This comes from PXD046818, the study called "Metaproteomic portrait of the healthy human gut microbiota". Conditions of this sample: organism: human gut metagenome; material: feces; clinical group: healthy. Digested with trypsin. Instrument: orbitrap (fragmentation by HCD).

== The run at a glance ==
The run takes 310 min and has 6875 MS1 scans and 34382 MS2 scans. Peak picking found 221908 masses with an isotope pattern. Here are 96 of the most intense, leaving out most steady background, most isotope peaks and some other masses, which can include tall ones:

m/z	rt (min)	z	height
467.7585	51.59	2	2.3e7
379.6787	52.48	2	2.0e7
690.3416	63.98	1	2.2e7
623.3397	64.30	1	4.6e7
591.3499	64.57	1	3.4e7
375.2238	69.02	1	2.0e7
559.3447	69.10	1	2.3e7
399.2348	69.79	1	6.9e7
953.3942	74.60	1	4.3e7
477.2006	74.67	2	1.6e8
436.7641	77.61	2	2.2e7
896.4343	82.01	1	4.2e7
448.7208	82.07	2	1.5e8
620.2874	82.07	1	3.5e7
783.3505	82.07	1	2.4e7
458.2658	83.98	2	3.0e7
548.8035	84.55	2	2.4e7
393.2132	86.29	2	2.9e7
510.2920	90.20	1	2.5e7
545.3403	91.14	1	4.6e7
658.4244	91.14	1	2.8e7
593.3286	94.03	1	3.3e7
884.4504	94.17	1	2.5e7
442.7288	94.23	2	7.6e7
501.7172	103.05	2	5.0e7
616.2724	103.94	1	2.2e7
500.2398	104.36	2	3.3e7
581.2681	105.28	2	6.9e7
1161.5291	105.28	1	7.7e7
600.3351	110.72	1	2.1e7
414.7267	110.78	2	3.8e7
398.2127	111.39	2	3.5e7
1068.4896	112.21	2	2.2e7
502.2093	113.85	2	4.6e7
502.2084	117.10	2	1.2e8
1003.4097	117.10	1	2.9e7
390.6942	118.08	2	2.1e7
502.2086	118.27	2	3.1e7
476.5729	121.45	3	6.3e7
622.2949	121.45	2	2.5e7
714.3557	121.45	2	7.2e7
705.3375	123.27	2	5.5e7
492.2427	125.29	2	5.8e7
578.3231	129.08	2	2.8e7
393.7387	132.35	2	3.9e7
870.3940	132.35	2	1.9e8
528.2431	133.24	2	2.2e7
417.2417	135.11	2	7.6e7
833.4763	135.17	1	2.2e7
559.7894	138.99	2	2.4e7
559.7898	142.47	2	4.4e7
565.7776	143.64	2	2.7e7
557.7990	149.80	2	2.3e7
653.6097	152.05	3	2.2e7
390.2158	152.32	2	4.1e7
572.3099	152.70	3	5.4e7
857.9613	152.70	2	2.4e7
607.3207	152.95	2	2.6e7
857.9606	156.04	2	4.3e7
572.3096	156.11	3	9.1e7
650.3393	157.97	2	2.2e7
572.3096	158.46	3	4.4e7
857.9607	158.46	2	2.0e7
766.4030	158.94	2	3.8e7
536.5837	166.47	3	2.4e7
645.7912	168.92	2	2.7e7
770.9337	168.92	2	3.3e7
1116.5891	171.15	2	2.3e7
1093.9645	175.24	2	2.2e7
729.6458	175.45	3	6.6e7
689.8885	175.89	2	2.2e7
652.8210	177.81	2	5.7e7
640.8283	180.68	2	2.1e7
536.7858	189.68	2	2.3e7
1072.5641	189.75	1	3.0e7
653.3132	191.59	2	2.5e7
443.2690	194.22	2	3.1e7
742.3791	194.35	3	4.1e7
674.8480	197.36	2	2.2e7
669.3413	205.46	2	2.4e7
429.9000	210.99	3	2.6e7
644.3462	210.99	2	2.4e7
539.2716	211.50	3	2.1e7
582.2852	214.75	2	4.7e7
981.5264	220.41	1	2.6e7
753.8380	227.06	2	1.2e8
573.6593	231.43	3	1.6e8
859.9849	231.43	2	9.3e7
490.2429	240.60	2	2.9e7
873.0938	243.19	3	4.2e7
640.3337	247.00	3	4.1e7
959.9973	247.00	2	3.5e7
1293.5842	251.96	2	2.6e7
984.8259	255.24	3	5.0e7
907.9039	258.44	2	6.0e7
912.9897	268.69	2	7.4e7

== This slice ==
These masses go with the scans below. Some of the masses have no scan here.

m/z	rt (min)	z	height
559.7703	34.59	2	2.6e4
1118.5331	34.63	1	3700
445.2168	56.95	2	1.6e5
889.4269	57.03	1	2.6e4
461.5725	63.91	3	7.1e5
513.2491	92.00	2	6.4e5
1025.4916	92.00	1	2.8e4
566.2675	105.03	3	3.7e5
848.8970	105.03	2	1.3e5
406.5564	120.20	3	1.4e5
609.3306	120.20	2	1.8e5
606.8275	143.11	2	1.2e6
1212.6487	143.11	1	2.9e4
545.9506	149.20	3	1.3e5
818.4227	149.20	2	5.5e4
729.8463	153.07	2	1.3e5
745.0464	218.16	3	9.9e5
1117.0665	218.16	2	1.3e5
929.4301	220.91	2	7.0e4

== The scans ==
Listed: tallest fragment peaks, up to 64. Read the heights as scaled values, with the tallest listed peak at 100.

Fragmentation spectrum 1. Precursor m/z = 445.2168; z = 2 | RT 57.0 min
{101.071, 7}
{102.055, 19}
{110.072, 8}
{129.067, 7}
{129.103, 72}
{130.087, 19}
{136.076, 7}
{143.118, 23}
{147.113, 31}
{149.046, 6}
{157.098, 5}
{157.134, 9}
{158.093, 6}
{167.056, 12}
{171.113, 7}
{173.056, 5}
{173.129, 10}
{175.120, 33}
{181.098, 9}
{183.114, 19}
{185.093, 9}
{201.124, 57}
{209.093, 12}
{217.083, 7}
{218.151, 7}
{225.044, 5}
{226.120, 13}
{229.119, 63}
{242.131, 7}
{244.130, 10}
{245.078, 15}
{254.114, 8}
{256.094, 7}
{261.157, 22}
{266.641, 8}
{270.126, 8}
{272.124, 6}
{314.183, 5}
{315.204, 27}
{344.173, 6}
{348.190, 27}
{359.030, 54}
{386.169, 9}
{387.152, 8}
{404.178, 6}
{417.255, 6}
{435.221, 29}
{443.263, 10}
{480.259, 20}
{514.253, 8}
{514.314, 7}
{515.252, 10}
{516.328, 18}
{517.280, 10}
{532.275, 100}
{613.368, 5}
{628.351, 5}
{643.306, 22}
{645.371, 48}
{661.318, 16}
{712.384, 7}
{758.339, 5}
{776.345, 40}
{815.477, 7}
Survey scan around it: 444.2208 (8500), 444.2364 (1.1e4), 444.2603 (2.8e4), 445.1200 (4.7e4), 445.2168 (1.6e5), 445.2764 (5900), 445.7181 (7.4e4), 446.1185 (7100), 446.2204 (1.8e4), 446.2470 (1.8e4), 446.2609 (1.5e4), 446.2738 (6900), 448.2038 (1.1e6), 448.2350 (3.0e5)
What each peak is: 147.11 y(1), 261.16 y(2), 348.19 y(3), 435.22 y(4), 532.28 y(5), 266.64 y(5)²⁺, 661.32 y(6), 776.35 y(7), 229.12 b(2), 129.10 y(1)-H2O, 130.09 y(1)-NH3, 244.13 y(2)-NH3, 515.25 y(5)-NH3, 643.31 y(6)-H2O, 758.34 y(7)-H2O, 201.12 a(2), 157.10 int(PS-CO), 185.09 int(PS), 217.08 int(DE-CO), 245.08 int(DE), 254.11 int(PSS-H2O), 272.12 int(PSS), 386.17 int(PSSN), 102.06 imm(E)
Candidate peptides:
1) LDEPSSNK (prob. 0.99)

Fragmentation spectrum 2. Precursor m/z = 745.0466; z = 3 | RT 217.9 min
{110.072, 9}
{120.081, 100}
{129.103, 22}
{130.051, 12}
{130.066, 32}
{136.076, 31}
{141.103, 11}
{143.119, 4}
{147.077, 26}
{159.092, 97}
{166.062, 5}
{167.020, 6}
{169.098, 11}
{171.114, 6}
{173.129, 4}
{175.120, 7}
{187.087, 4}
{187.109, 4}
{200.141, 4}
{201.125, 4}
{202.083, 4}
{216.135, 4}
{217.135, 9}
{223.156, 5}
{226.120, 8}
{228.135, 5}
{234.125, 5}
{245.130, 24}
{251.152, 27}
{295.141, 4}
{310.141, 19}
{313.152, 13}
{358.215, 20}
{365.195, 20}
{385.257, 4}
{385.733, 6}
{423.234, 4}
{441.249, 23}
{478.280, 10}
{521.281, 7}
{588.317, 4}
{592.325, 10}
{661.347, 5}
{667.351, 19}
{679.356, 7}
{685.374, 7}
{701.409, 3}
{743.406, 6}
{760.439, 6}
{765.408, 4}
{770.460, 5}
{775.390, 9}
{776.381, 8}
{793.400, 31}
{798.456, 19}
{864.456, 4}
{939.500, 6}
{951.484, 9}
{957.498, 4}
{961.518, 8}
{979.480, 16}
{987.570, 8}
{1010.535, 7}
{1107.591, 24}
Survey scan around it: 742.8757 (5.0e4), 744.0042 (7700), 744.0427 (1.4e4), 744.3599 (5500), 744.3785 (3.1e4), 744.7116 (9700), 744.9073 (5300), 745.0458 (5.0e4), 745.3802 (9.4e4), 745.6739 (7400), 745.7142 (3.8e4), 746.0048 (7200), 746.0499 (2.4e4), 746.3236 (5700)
What each peak is: 147.08 y(1), 310.14 y(2), 667.35 y(5), 939.50 y(8), 1010.54 y(9), 1107.59 y(10), 251.15 b(2), 365.20 b(3), 478.28 b(4), 592.33 b(5), 679.36 b(6), 793.40 b(7), 979.48 b(8), 130.05 y(1)-NH3, 661.35 b(6)-H2O, 775.39 b(7)-H2O, 776.38 b(7)-NH3, 223.16 a(2), 765.41 a(7), 951.48 a(8), 141.10 int(PA-CO), 169.10 int(PA), 200.14 int(NL-CO), 202.08 int(NS), 216.14 int(SK), 217.14 int(FP-CO), 226.12 int(PAG), 228.14 int(NL), 245.13 int(FP), 313.15 int(PAGS), 358.22 int(PFI), 441.25 int(PAGSK), 521.28 int(PFIY), 110.07 imm(H), 120.08 imm(F), 136.08 imm(Y), 159.09 imm(W)
Candidate peptides:
1) LHNLNSNWFPAGSKPFIYQ (prob. 0.99)

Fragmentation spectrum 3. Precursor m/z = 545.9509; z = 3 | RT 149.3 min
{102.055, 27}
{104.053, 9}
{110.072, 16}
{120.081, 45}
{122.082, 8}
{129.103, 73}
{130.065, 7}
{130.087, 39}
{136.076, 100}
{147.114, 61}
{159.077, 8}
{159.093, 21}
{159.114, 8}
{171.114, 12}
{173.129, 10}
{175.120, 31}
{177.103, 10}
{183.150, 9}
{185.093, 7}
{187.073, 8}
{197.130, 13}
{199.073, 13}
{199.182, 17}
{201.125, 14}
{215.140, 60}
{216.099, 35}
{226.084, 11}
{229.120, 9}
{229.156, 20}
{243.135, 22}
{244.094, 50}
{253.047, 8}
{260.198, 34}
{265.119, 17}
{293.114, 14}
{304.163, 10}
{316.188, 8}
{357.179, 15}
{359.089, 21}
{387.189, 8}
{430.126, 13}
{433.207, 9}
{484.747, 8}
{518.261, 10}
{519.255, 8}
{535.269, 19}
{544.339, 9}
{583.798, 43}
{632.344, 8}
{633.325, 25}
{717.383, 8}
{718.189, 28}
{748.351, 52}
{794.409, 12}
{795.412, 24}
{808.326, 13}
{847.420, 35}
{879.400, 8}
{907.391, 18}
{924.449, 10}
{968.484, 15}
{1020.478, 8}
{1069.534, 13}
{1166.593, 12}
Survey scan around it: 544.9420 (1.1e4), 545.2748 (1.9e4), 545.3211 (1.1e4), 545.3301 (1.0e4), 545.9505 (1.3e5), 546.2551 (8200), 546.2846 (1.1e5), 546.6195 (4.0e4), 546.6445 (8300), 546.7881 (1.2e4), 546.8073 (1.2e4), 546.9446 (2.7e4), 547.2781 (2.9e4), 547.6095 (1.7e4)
What each peak is: 147.11 y(1), 260.20 y(2), 717.38 y(7), 968.48 y(10), 484.75 y(10)²⁺, 1069.53 y(11), 535.27 y(11)²⁺, 1166.59 y(12), 583.80 y(12)²⁺, 244.09 b(2), 357.18 b(3), 129.10 y(1)-H2O, 130.09 y(1)-NH3, 226.08 b(2)-H2O, 216.10 a(2), 102.06 imm(E), 110.07 imm(H)
Candidate peptides:
1) NEIIPTGGHDADGVLK (prob. 0.99)

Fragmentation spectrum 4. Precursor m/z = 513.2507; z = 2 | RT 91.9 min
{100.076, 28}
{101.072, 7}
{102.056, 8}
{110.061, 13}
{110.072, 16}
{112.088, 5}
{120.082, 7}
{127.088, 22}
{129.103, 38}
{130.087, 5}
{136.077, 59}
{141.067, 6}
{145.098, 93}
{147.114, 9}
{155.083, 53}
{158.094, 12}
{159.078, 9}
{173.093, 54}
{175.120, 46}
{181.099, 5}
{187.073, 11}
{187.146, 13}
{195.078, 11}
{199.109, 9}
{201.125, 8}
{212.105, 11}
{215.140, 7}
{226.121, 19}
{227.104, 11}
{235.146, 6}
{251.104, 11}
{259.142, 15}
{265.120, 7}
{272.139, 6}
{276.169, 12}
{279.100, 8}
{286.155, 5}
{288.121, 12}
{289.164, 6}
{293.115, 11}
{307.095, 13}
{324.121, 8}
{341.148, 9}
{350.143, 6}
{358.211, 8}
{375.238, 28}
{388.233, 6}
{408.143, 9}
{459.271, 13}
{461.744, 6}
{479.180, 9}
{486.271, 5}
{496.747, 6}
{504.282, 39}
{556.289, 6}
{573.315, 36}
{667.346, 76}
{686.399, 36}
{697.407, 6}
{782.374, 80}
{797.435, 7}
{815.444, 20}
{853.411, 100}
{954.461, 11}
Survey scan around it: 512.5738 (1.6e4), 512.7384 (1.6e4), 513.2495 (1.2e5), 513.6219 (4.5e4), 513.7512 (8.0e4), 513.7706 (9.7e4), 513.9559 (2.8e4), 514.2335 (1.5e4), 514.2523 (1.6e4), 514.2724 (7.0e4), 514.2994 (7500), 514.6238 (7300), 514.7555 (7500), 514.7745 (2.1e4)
What each peak is: 175.12 y(1), 276.17 y(2), 375.24 y(3), 504.28 y(4), 667.35 y(5), 782.37 y(6), 853.41 y(7), 954.46 y(8), 173.09 b(2), 158.09 y(1)-NH3, 259.14 y(2)-NH3, 358.21 y(3)-NH3, 486.27 y(4)-H2O, 155.08 b(2)-H2O, 226.12 b(3)-H2O, 341.15 b(4)-H2O, 145.10 a(2), 159.08 int(AD-CO), 187.07 int(AD), 201.13 int(VT), 251.10 int(DY-CO), 265.12 int(YE-CO), 279.10 int(DY), 288.12 int(TAD), 293.12 int(YE), 408.14 int(DYE), 479.18 int(ADYE), 102.06 imm(E), 112.09 imm(R-NH3), 136.08 imm(Y)
Candidate peptides:
1) ATADYEVTR (prob. 0.99)

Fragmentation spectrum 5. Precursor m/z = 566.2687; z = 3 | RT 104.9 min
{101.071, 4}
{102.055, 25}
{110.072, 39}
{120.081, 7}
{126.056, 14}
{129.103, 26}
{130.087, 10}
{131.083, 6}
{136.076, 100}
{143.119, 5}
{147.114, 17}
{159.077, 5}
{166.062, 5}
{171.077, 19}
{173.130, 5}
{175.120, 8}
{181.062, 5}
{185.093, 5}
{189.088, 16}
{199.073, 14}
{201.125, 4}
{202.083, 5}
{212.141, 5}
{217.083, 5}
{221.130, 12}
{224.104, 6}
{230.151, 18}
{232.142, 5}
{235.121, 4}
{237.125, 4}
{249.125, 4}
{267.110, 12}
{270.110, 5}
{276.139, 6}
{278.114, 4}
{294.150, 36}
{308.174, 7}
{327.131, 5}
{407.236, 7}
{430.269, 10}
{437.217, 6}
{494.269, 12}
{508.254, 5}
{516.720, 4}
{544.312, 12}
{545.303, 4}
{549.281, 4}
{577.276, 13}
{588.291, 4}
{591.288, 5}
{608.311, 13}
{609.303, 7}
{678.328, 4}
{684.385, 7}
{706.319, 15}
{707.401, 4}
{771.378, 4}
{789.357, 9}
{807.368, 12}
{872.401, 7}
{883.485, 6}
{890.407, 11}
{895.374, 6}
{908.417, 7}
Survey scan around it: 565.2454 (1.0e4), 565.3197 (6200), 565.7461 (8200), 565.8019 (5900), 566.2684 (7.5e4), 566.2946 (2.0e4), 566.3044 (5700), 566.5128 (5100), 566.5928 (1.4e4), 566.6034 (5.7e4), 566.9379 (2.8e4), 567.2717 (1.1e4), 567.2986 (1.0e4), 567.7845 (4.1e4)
What each peak is: 147.11 y(1), 294.15 y(2), 407.24 y(3), 494.27 y(4), 608.31 y(5), 771.38 y(6), 217.08 b(2), 129.10 y(1)-H2O, 130.09 y(1)-NH3, 230.15 y(2)-CH4SO, 276.14 y(2)-H2O, 430.27 y(4)-CH4SO, 544.31 y(5)-CH4SO, 591.29 y(5)-NH3, 199.07 b(2)-H2O, 270.11 b(3)-H2O, 327.13 b(4)-H2O, 577.28 b(6)-H2O, 706.32 b(7)-H2O, 807.37 b(8)-H2O, 908.42 b(9)-H2O, 102.06 a(1), 189.09 a(2), 131.08 int(SA-CO), 159.08 int(SA), 173.13 int(SI-CO), 201.13 int(SI), 202.08 int(NS), 267.11 int(HE), 278.11 int(YN), 308.17 int(GIH), 437.22 int(GIHE), 110.07 imm(H), 136.08 imm(Y)
Candidate peptides:
1) ESAGIHETTYNSIM(+15.99)K (prob. 0.99)

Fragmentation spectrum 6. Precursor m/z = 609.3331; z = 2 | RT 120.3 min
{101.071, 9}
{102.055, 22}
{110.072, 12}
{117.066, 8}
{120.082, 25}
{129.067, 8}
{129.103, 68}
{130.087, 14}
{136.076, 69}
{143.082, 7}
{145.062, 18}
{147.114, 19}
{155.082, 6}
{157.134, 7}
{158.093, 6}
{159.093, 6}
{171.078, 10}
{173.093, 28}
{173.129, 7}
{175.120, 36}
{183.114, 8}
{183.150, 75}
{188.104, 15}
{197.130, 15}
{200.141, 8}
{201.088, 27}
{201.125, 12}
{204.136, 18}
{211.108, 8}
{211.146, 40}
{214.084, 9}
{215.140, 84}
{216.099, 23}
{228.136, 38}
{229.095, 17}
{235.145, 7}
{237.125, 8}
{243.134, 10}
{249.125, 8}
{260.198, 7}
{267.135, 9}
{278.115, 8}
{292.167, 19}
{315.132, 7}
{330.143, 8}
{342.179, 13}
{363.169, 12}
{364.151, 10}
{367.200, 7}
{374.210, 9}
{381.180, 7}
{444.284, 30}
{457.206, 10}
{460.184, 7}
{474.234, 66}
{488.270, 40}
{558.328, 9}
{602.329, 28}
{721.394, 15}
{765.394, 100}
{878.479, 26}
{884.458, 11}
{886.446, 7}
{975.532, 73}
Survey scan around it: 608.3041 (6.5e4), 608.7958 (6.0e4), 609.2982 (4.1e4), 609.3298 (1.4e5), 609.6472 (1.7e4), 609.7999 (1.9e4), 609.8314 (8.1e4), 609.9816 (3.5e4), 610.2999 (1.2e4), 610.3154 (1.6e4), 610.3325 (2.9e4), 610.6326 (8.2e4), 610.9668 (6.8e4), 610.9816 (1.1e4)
What each peak is: 175.12 y(1), 474.23 y(4), 602.33 y(5), 765.39 y(6), 878.48 y(7), 975.53 y(8), 488.27 y(8)²⁺, 243.13 b(2), 158.09 y(1)-NH3, 457.21 y(4)-NH3, 102.06 a(1), 215.14 a(2), 183.15 int(IP-CO), 211.15 int(IP), 292.17 int(YK), 374.21 int(PIY), 136.08 imm(Y)
Candidate peptides:
1) EIPIYKPSDR (prob. 0.99)

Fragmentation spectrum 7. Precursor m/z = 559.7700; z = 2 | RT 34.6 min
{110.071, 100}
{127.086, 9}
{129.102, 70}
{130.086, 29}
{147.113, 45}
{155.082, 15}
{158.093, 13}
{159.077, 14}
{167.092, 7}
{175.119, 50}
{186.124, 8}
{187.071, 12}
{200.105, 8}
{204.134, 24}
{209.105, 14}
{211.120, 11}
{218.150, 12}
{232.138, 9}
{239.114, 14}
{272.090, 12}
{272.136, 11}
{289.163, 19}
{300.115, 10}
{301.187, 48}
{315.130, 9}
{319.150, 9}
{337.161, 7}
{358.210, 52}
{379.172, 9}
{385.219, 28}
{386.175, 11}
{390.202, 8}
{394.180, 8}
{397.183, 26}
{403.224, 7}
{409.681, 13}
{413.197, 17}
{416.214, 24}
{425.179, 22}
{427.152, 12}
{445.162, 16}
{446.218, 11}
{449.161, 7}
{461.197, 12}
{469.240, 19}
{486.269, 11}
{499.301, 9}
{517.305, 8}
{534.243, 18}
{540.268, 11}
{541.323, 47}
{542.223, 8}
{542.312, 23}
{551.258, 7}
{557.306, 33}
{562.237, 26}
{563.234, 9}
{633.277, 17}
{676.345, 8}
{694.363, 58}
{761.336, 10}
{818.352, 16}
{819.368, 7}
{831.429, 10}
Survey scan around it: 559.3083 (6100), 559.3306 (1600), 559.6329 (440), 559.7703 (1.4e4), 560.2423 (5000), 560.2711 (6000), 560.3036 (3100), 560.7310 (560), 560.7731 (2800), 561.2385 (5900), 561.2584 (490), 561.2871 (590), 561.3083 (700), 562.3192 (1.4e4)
What each peak is: 147.11 y(1), 204.13 y(2), 301.19 y(3), 358.21 y(4), 486.27 y(5), 557.31 y(6), 694.36 y(7), 831.43 y(8), 416.21 y(8)²⁺, 187.07 b(2), 425.18 b(4), 562.24 b(5), 633.28 b(6), 761.34 b(7), 818.35 b(8), 409.68 b(8)²⁺, 129.10 y(1)-H2O, 130.09 y(1)-NH3, 186.12 y(2)-H2O, 469.24 y(5)-NH3, 159.08 a(2), 397.18 a(4), 534.24 a(5), 551.26 precursor-NH3²⁺, 127.09 int(GP-CO), 155.08 int(GP), 200.11 int(AQ), 209.11 int(HA), 211.12 int(TH-CO), 239.11 int(TH), 337.16 int(HAQ), 110.07 imm(H)
Candidate peptides:
1) ADTHHAQGPGK (prob. 0.99)

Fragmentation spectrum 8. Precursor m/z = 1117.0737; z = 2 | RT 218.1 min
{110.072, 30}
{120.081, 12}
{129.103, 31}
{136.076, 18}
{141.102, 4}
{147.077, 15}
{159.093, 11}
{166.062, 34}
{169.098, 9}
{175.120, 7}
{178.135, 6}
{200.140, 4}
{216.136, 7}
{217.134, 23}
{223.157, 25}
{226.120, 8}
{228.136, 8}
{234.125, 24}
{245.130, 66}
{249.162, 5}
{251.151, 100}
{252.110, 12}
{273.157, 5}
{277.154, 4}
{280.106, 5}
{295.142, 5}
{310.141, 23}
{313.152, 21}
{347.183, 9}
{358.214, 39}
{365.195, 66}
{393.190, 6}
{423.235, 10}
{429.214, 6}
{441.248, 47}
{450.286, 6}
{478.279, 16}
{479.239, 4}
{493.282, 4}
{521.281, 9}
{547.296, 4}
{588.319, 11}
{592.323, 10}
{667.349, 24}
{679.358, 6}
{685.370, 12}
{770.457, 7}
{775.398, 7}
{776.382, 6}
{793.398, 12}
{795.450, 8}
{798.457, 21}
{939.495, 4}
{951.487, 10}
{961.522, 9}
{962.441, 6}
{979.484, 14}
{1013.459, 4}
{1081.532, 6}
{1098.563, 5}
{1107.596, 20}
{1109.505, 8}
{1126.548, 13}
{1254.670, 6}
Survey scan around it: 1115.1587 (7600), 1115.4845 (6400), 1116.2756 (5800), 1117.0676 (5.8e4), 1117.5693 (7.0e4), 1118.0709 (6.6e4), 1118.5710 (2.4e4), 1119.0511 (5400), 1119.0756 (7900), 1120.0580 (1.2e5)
Same neutral mass as scan 2, in a different charge state and at about the same time. The peaks in common include scan 2's b(6), b(7), b(8), y(1), y(2), y(5), y(8) and y(10).
What each peak is: 147.08 y(1), 310.14 y(2), 667.35 y(5), 795.45 y(6), 939.50 y(8), 1107.60 y(10), 251.15 b(2), 365.20 b(3), 478.28 b(4), 592.32 b(5), 679.36 b(6), 793.40 b(7), 979.48 b(8), 1126.55 b(9), 347.18 b(3)-H2O, 223.16 a(2), 450.29 a(4), 951.49 a(8), 141.10 int(PA-CO), 169.10 int(PA), 200.14 int(NL-CO), 216.14 int(SK), 217.13 int(FP-CO), 226.12 int(PAG), 228.14 int(NL), 245.13 int(FP), 249.16 int(IY-CO), 252.11 int(HN), 273.16 int(GSK), 277.15 int(IY), 313.15 int(PAGS), 358.21 int(PFI), 429.21 int(NLNS), 441.25 int(PAGSK), 479.24 int(HNLN), 521.28 int(PFIY), 110.07 imm(H), 120.08 imm(F), 136.08 imm(Y), 159.09 imm(W)
Candidate peptides:
1) LHNLNSNWFPAGSKPFIYQ (prob. 0.99)

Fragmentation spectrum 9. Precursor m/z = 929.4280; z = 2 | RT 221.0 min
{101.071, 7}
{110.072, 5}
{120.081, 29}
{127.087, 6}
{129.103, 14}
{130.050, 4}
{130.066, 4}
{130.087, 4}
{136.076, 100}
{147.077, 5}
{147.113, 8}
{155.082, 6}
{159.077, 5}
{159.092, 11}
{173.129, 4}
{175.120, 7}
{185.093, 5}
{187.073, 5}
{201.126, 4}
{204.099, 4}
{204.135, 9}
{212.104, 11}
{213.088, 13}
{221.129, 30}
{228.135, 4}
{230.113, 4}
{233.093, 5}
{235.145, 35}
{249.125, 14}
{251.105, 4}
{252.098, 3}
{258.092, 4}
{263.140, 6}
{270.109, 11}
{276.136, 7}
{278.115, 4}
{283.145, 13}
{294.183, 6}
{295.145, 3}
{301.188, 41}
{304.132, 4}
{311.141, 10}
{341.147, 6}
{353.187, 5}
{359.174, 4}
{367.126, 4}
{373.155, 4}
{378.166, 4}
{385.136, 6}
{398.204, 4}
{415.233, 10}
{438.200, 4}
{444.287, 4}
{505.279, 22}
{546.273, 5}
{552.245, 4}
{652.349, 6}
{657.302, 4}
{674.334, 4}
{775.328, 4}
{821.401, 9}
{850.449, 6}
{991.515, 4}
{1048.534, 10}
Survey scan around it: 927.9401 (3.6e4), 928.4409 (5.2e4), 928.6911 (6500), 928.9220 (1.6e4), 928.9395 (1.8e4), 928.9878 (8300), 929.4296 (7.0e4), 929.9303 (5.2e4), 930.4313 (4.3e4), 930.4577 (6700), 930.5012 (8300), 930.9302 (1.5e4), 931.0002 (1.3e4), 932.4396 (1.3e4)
What each peak is: 147.11 y(1), 204.14 y(2), 301.19 y(3), 415.23 y(4), 546.27 y(5), 674.33 y(6), 821.40 y(7), 991.52 y(9), 1048.53 y(10), 263.14 b(2), 378.17 b(3), 129.10 y(1)-H2O, 130.09 y(1)-NH3, 398.20 y(4)-NH3, 657.30 y(6)-NH3, 235.15 a(2), 127.09 int(GP-CO), 155.08 int(GP), 185.09 int(PD-CO), 212.10 int(NP), 213.09 int(PD), 228.14 int(GGI), 270.11 int(DGP), 276.14 int(FQ), 278.12 int(YGG), 385.14 int(DGPD), 101.07 imm(Q), 120.08 imm(F), 136.08 imm(Y)
Candidate peptides:
1) YVDGPDYGGIFQMNPGK (prob. 0.99)

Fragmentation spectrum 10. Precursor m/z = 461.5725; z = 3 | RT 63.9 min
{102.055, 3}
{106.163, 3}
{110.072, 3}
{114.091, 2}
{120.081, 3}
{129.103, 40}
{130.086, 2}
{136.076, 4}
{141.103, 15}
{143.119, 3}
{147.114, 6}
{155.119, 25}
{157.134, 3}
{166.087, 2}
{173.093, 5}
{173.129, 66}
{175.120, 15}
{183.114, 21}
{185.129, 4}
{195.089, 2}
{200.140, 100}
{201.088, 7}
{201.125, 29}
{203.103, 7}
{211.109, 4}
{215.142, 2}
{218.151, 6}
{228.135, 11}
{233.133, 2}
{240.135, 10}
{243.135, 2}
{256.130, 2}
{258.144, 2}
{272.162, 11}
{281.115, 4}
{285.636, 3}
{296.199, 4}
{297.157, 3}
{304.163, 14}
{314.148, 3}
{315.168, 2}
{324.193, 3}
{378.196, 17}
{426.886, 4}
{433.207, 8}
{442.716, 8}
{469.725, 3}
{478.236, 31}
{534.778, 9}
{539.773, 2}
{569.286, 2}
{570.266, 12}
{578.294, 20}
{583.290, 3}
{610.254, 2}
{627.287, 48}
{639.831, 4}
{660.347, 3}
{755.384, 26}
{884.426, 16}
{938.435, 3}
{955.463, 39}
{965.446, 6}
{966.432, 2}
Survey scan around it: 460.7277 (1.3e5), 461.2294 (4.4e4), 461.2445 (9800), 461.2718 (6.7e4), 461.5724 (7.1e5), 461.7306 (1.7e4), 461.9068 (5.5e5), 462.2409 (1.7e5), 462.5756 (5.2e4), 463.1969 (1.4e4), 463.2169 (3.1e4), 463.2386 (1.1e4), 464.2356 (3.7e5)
What each peak is: 175.12 y(1), 304.16 y(2), 433.21 y(3), 570.27 y(4), 285.64 y(4)²⁺, 627.29 y(5), 314.15 y(5)²⁺, 755.38 y(6), 378.20 y(6)²⁺, 884.43 y(7), 442.72 y(7)²⁺, 955.46 y(8), 478.24 y(8)²⁺, 534.78 y(9)²⁺, 578.29 y(10)²⁺, 228.14 b(2), 315.17 b(3), 938.44 y(8)-NH3, 469.73 y(8)-NH3²⁺, 569.29 y(10)-H2O²⁺, 211.11 b(2)-NH3, 297.16 b(3)-H2O, 200.14 a(2), 157.13 int(IA-CO), 173.09 int(AE-CO), 173.13 int(IS-CO), 183.11 int(IS-H2O), 185.13 int(IA), 195.09 int(GH), 201.09 int(AE), 201.13 int(IS), 240.14 int(EK-H2O), 258.14 int(EK), 272.16 int(SIA), 102.06 imm(E), 110.07 imm(H)
Candidate peptides:
1) NISIAEKGHEER (prob. 0.99)

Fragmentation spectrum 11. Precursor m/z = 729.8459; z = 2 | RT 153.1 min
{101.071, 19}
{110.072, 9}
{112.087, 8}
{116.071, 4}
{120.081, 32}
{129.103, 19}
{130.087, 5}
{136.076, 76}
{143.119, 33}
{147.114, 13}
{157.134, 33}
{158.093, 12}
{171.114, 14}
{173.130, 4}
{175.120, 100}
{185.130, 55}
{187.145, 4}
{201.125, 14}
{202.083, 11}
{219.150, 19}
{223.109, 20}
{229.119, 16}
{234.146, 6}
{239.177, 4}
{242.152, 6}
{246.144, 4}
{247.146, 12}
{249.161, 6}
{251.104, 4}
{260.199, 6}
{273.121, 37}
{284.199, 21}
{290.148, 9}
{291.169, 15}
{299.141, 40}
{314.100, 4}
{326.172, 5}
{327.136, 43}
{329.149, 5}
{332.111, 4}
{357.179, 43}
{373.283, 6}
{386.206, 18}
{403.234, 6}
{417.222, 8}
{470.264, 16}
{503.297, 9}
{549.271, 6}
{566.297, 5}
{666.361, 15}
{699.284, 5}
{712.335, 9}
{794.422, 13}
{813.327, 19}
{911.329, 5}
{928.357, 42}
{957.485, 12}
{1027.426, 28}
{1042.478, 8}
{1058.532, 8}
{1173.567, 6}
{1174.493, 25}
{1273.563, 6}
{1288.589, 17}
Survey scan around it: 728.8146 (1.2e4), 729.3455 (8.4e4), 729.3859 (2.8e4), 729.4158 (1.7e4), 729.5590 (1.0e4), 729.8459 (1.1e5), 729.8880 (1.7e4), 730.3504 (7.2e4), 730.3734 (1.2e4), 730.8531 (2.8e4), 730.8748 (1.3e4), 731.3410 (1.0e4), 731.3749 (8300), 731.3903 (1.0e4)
What each peak is: 175.12 y(1), 503.30 y(5), 666.36 y(6), 794.42 y(7), 957.49 y(8), 1058.53 y(9), 1173.57 y(10), 1288.59 y(11), 171.11 b(2), 158.09 y(1)-NH3, 143.12 a(2), 314.10 int(DDT-H2O), 332.11 int(DDT), 101.07 imm(Q), 112.09 imm(R-NH3), 136.08 imm(Y)
Candidate peptides:
1) AVDDTYQYGLSAR (prob. 0.99)

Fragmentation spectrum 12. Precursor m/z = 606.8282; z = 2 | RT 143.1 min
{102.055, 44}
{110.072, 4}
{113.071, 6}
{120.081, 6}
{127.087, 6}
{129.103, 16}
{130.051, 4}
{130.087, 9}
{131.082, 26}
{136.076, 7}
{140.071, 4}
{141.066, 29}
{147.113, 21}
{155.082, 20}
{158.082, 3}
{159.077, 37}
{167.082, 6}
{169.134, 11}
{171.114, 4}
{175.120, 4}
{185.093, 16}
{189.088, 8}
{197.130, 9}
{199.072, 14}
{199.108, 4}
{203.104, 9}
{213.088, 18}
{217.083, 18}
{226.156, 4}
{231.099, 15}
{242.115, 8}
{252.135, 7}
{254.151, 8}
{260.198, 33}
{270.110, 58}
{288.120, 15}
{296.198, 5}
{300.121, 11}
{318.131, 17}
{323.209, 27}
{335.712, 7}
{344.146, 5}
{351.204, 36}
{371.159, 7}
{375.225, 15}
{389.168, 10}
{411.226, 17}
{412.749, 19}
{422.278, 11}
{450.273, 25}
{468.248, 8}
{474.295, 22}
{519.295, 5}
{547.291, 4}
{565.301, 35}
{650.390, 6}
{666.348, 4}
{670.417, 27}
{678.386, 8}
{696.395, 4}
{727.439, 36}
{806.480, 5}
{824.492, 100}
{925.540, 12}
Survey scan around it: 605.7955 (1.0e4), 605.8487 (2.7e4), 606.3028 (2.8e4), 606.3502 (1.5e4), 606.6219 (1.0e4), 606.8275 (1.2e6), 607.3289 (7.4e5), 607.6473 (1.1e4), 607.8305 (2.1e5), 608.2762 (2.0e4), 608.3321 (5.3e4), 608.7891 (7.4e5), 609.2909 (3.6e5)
What each peak is: 147.11 y(1), 260.20 y(2), 375.23 y(3), 474.30 y(4), 670.42 y(6), 335.71 y(6)²⁺, 727.44 y(7), 824.49 y(8), 412.75 y(8)²⁺, 925.54 y(9), 159.08 b(2), 288.12 b(3), 389.17 b(4), 129.10 y(1)-H2O, 130.09 y(1)-NH3, 806.48 y(8)-H2O, 141.07 b(2)-H2O, 270.11 b(3)-H2O, 371.16 b(4)-H2O, 131.08 a(2), 127.09 int(PG-CO), 155.08 int(PG), 169.13 int(PV-CO), 171.11 int(TP-CO), 189.09 int(SQ(+0.98)-CO), 197.13 int(PV), 199.07 int(SQ(+0.98)-H2O), 199.11 int(TP), 203.10 int(Q(+0.98)T-CO), 213.09 int(Q(+0.98)T-H2O), 217.08 int(SQ(+0.98)), 231.10 int(Q(+0.98)T), 252.14 int(PGP), 254.15 int(GPV), 296.20 int(PVV), 300.12 int(SQ(+0.98)T-H2O), 318.13 int(SQ(+0.98)T), 351.20 int(PGPV), 411.23 int(PVVD), 450.27 int(PGPVV), 565.30 int(PGPVVD)
Candidate peptides:
1) ASQ(+0.98)TPGPVVDLK (prob. 0.99)

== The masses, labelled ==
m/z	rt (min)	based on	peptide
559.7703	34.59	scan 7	ADTHHAQGPGK
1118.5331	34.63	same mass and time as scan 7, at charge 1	ADTHHAQGPGK
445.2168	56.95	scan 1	LDEPSSNK
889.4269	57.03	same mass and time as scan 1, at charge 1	LDEPSSNK
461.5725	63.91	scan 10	NISIAEKGHEER
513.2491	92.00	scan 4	ATADYEVTR
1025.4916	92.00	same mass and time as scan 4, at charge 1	ATADYEVTR
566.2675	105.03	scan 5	ESAGIHETTYNSIM(+15.99)K
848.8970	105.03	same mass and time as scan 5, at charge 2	ESAGIHETTYNSIM(+15.99)K
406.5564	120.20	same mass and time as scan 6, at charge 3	EIPIYKPSDR
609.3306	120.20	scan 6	EIPIYKPSDR
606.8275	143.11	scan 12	ASQ(+0.98)TPGPVVDLK
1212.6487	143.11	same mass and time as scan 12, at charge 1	ASQ(+0.98)TPGPVVDLK
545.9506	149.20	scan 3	NEIIPTGGHDADGVLK
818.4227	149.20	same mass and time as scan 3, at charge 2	NEIIPTGGHDADGVLK
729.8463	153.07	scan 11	AVDDTYQYGLSAR
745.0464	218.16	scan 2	LHNLNSNWFPAGSKPFIYQ
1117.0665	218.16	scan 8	LHNLNSNWFPAGSKPFIYQ
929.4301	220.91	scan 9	YVDGPDYGGIFQMNPGK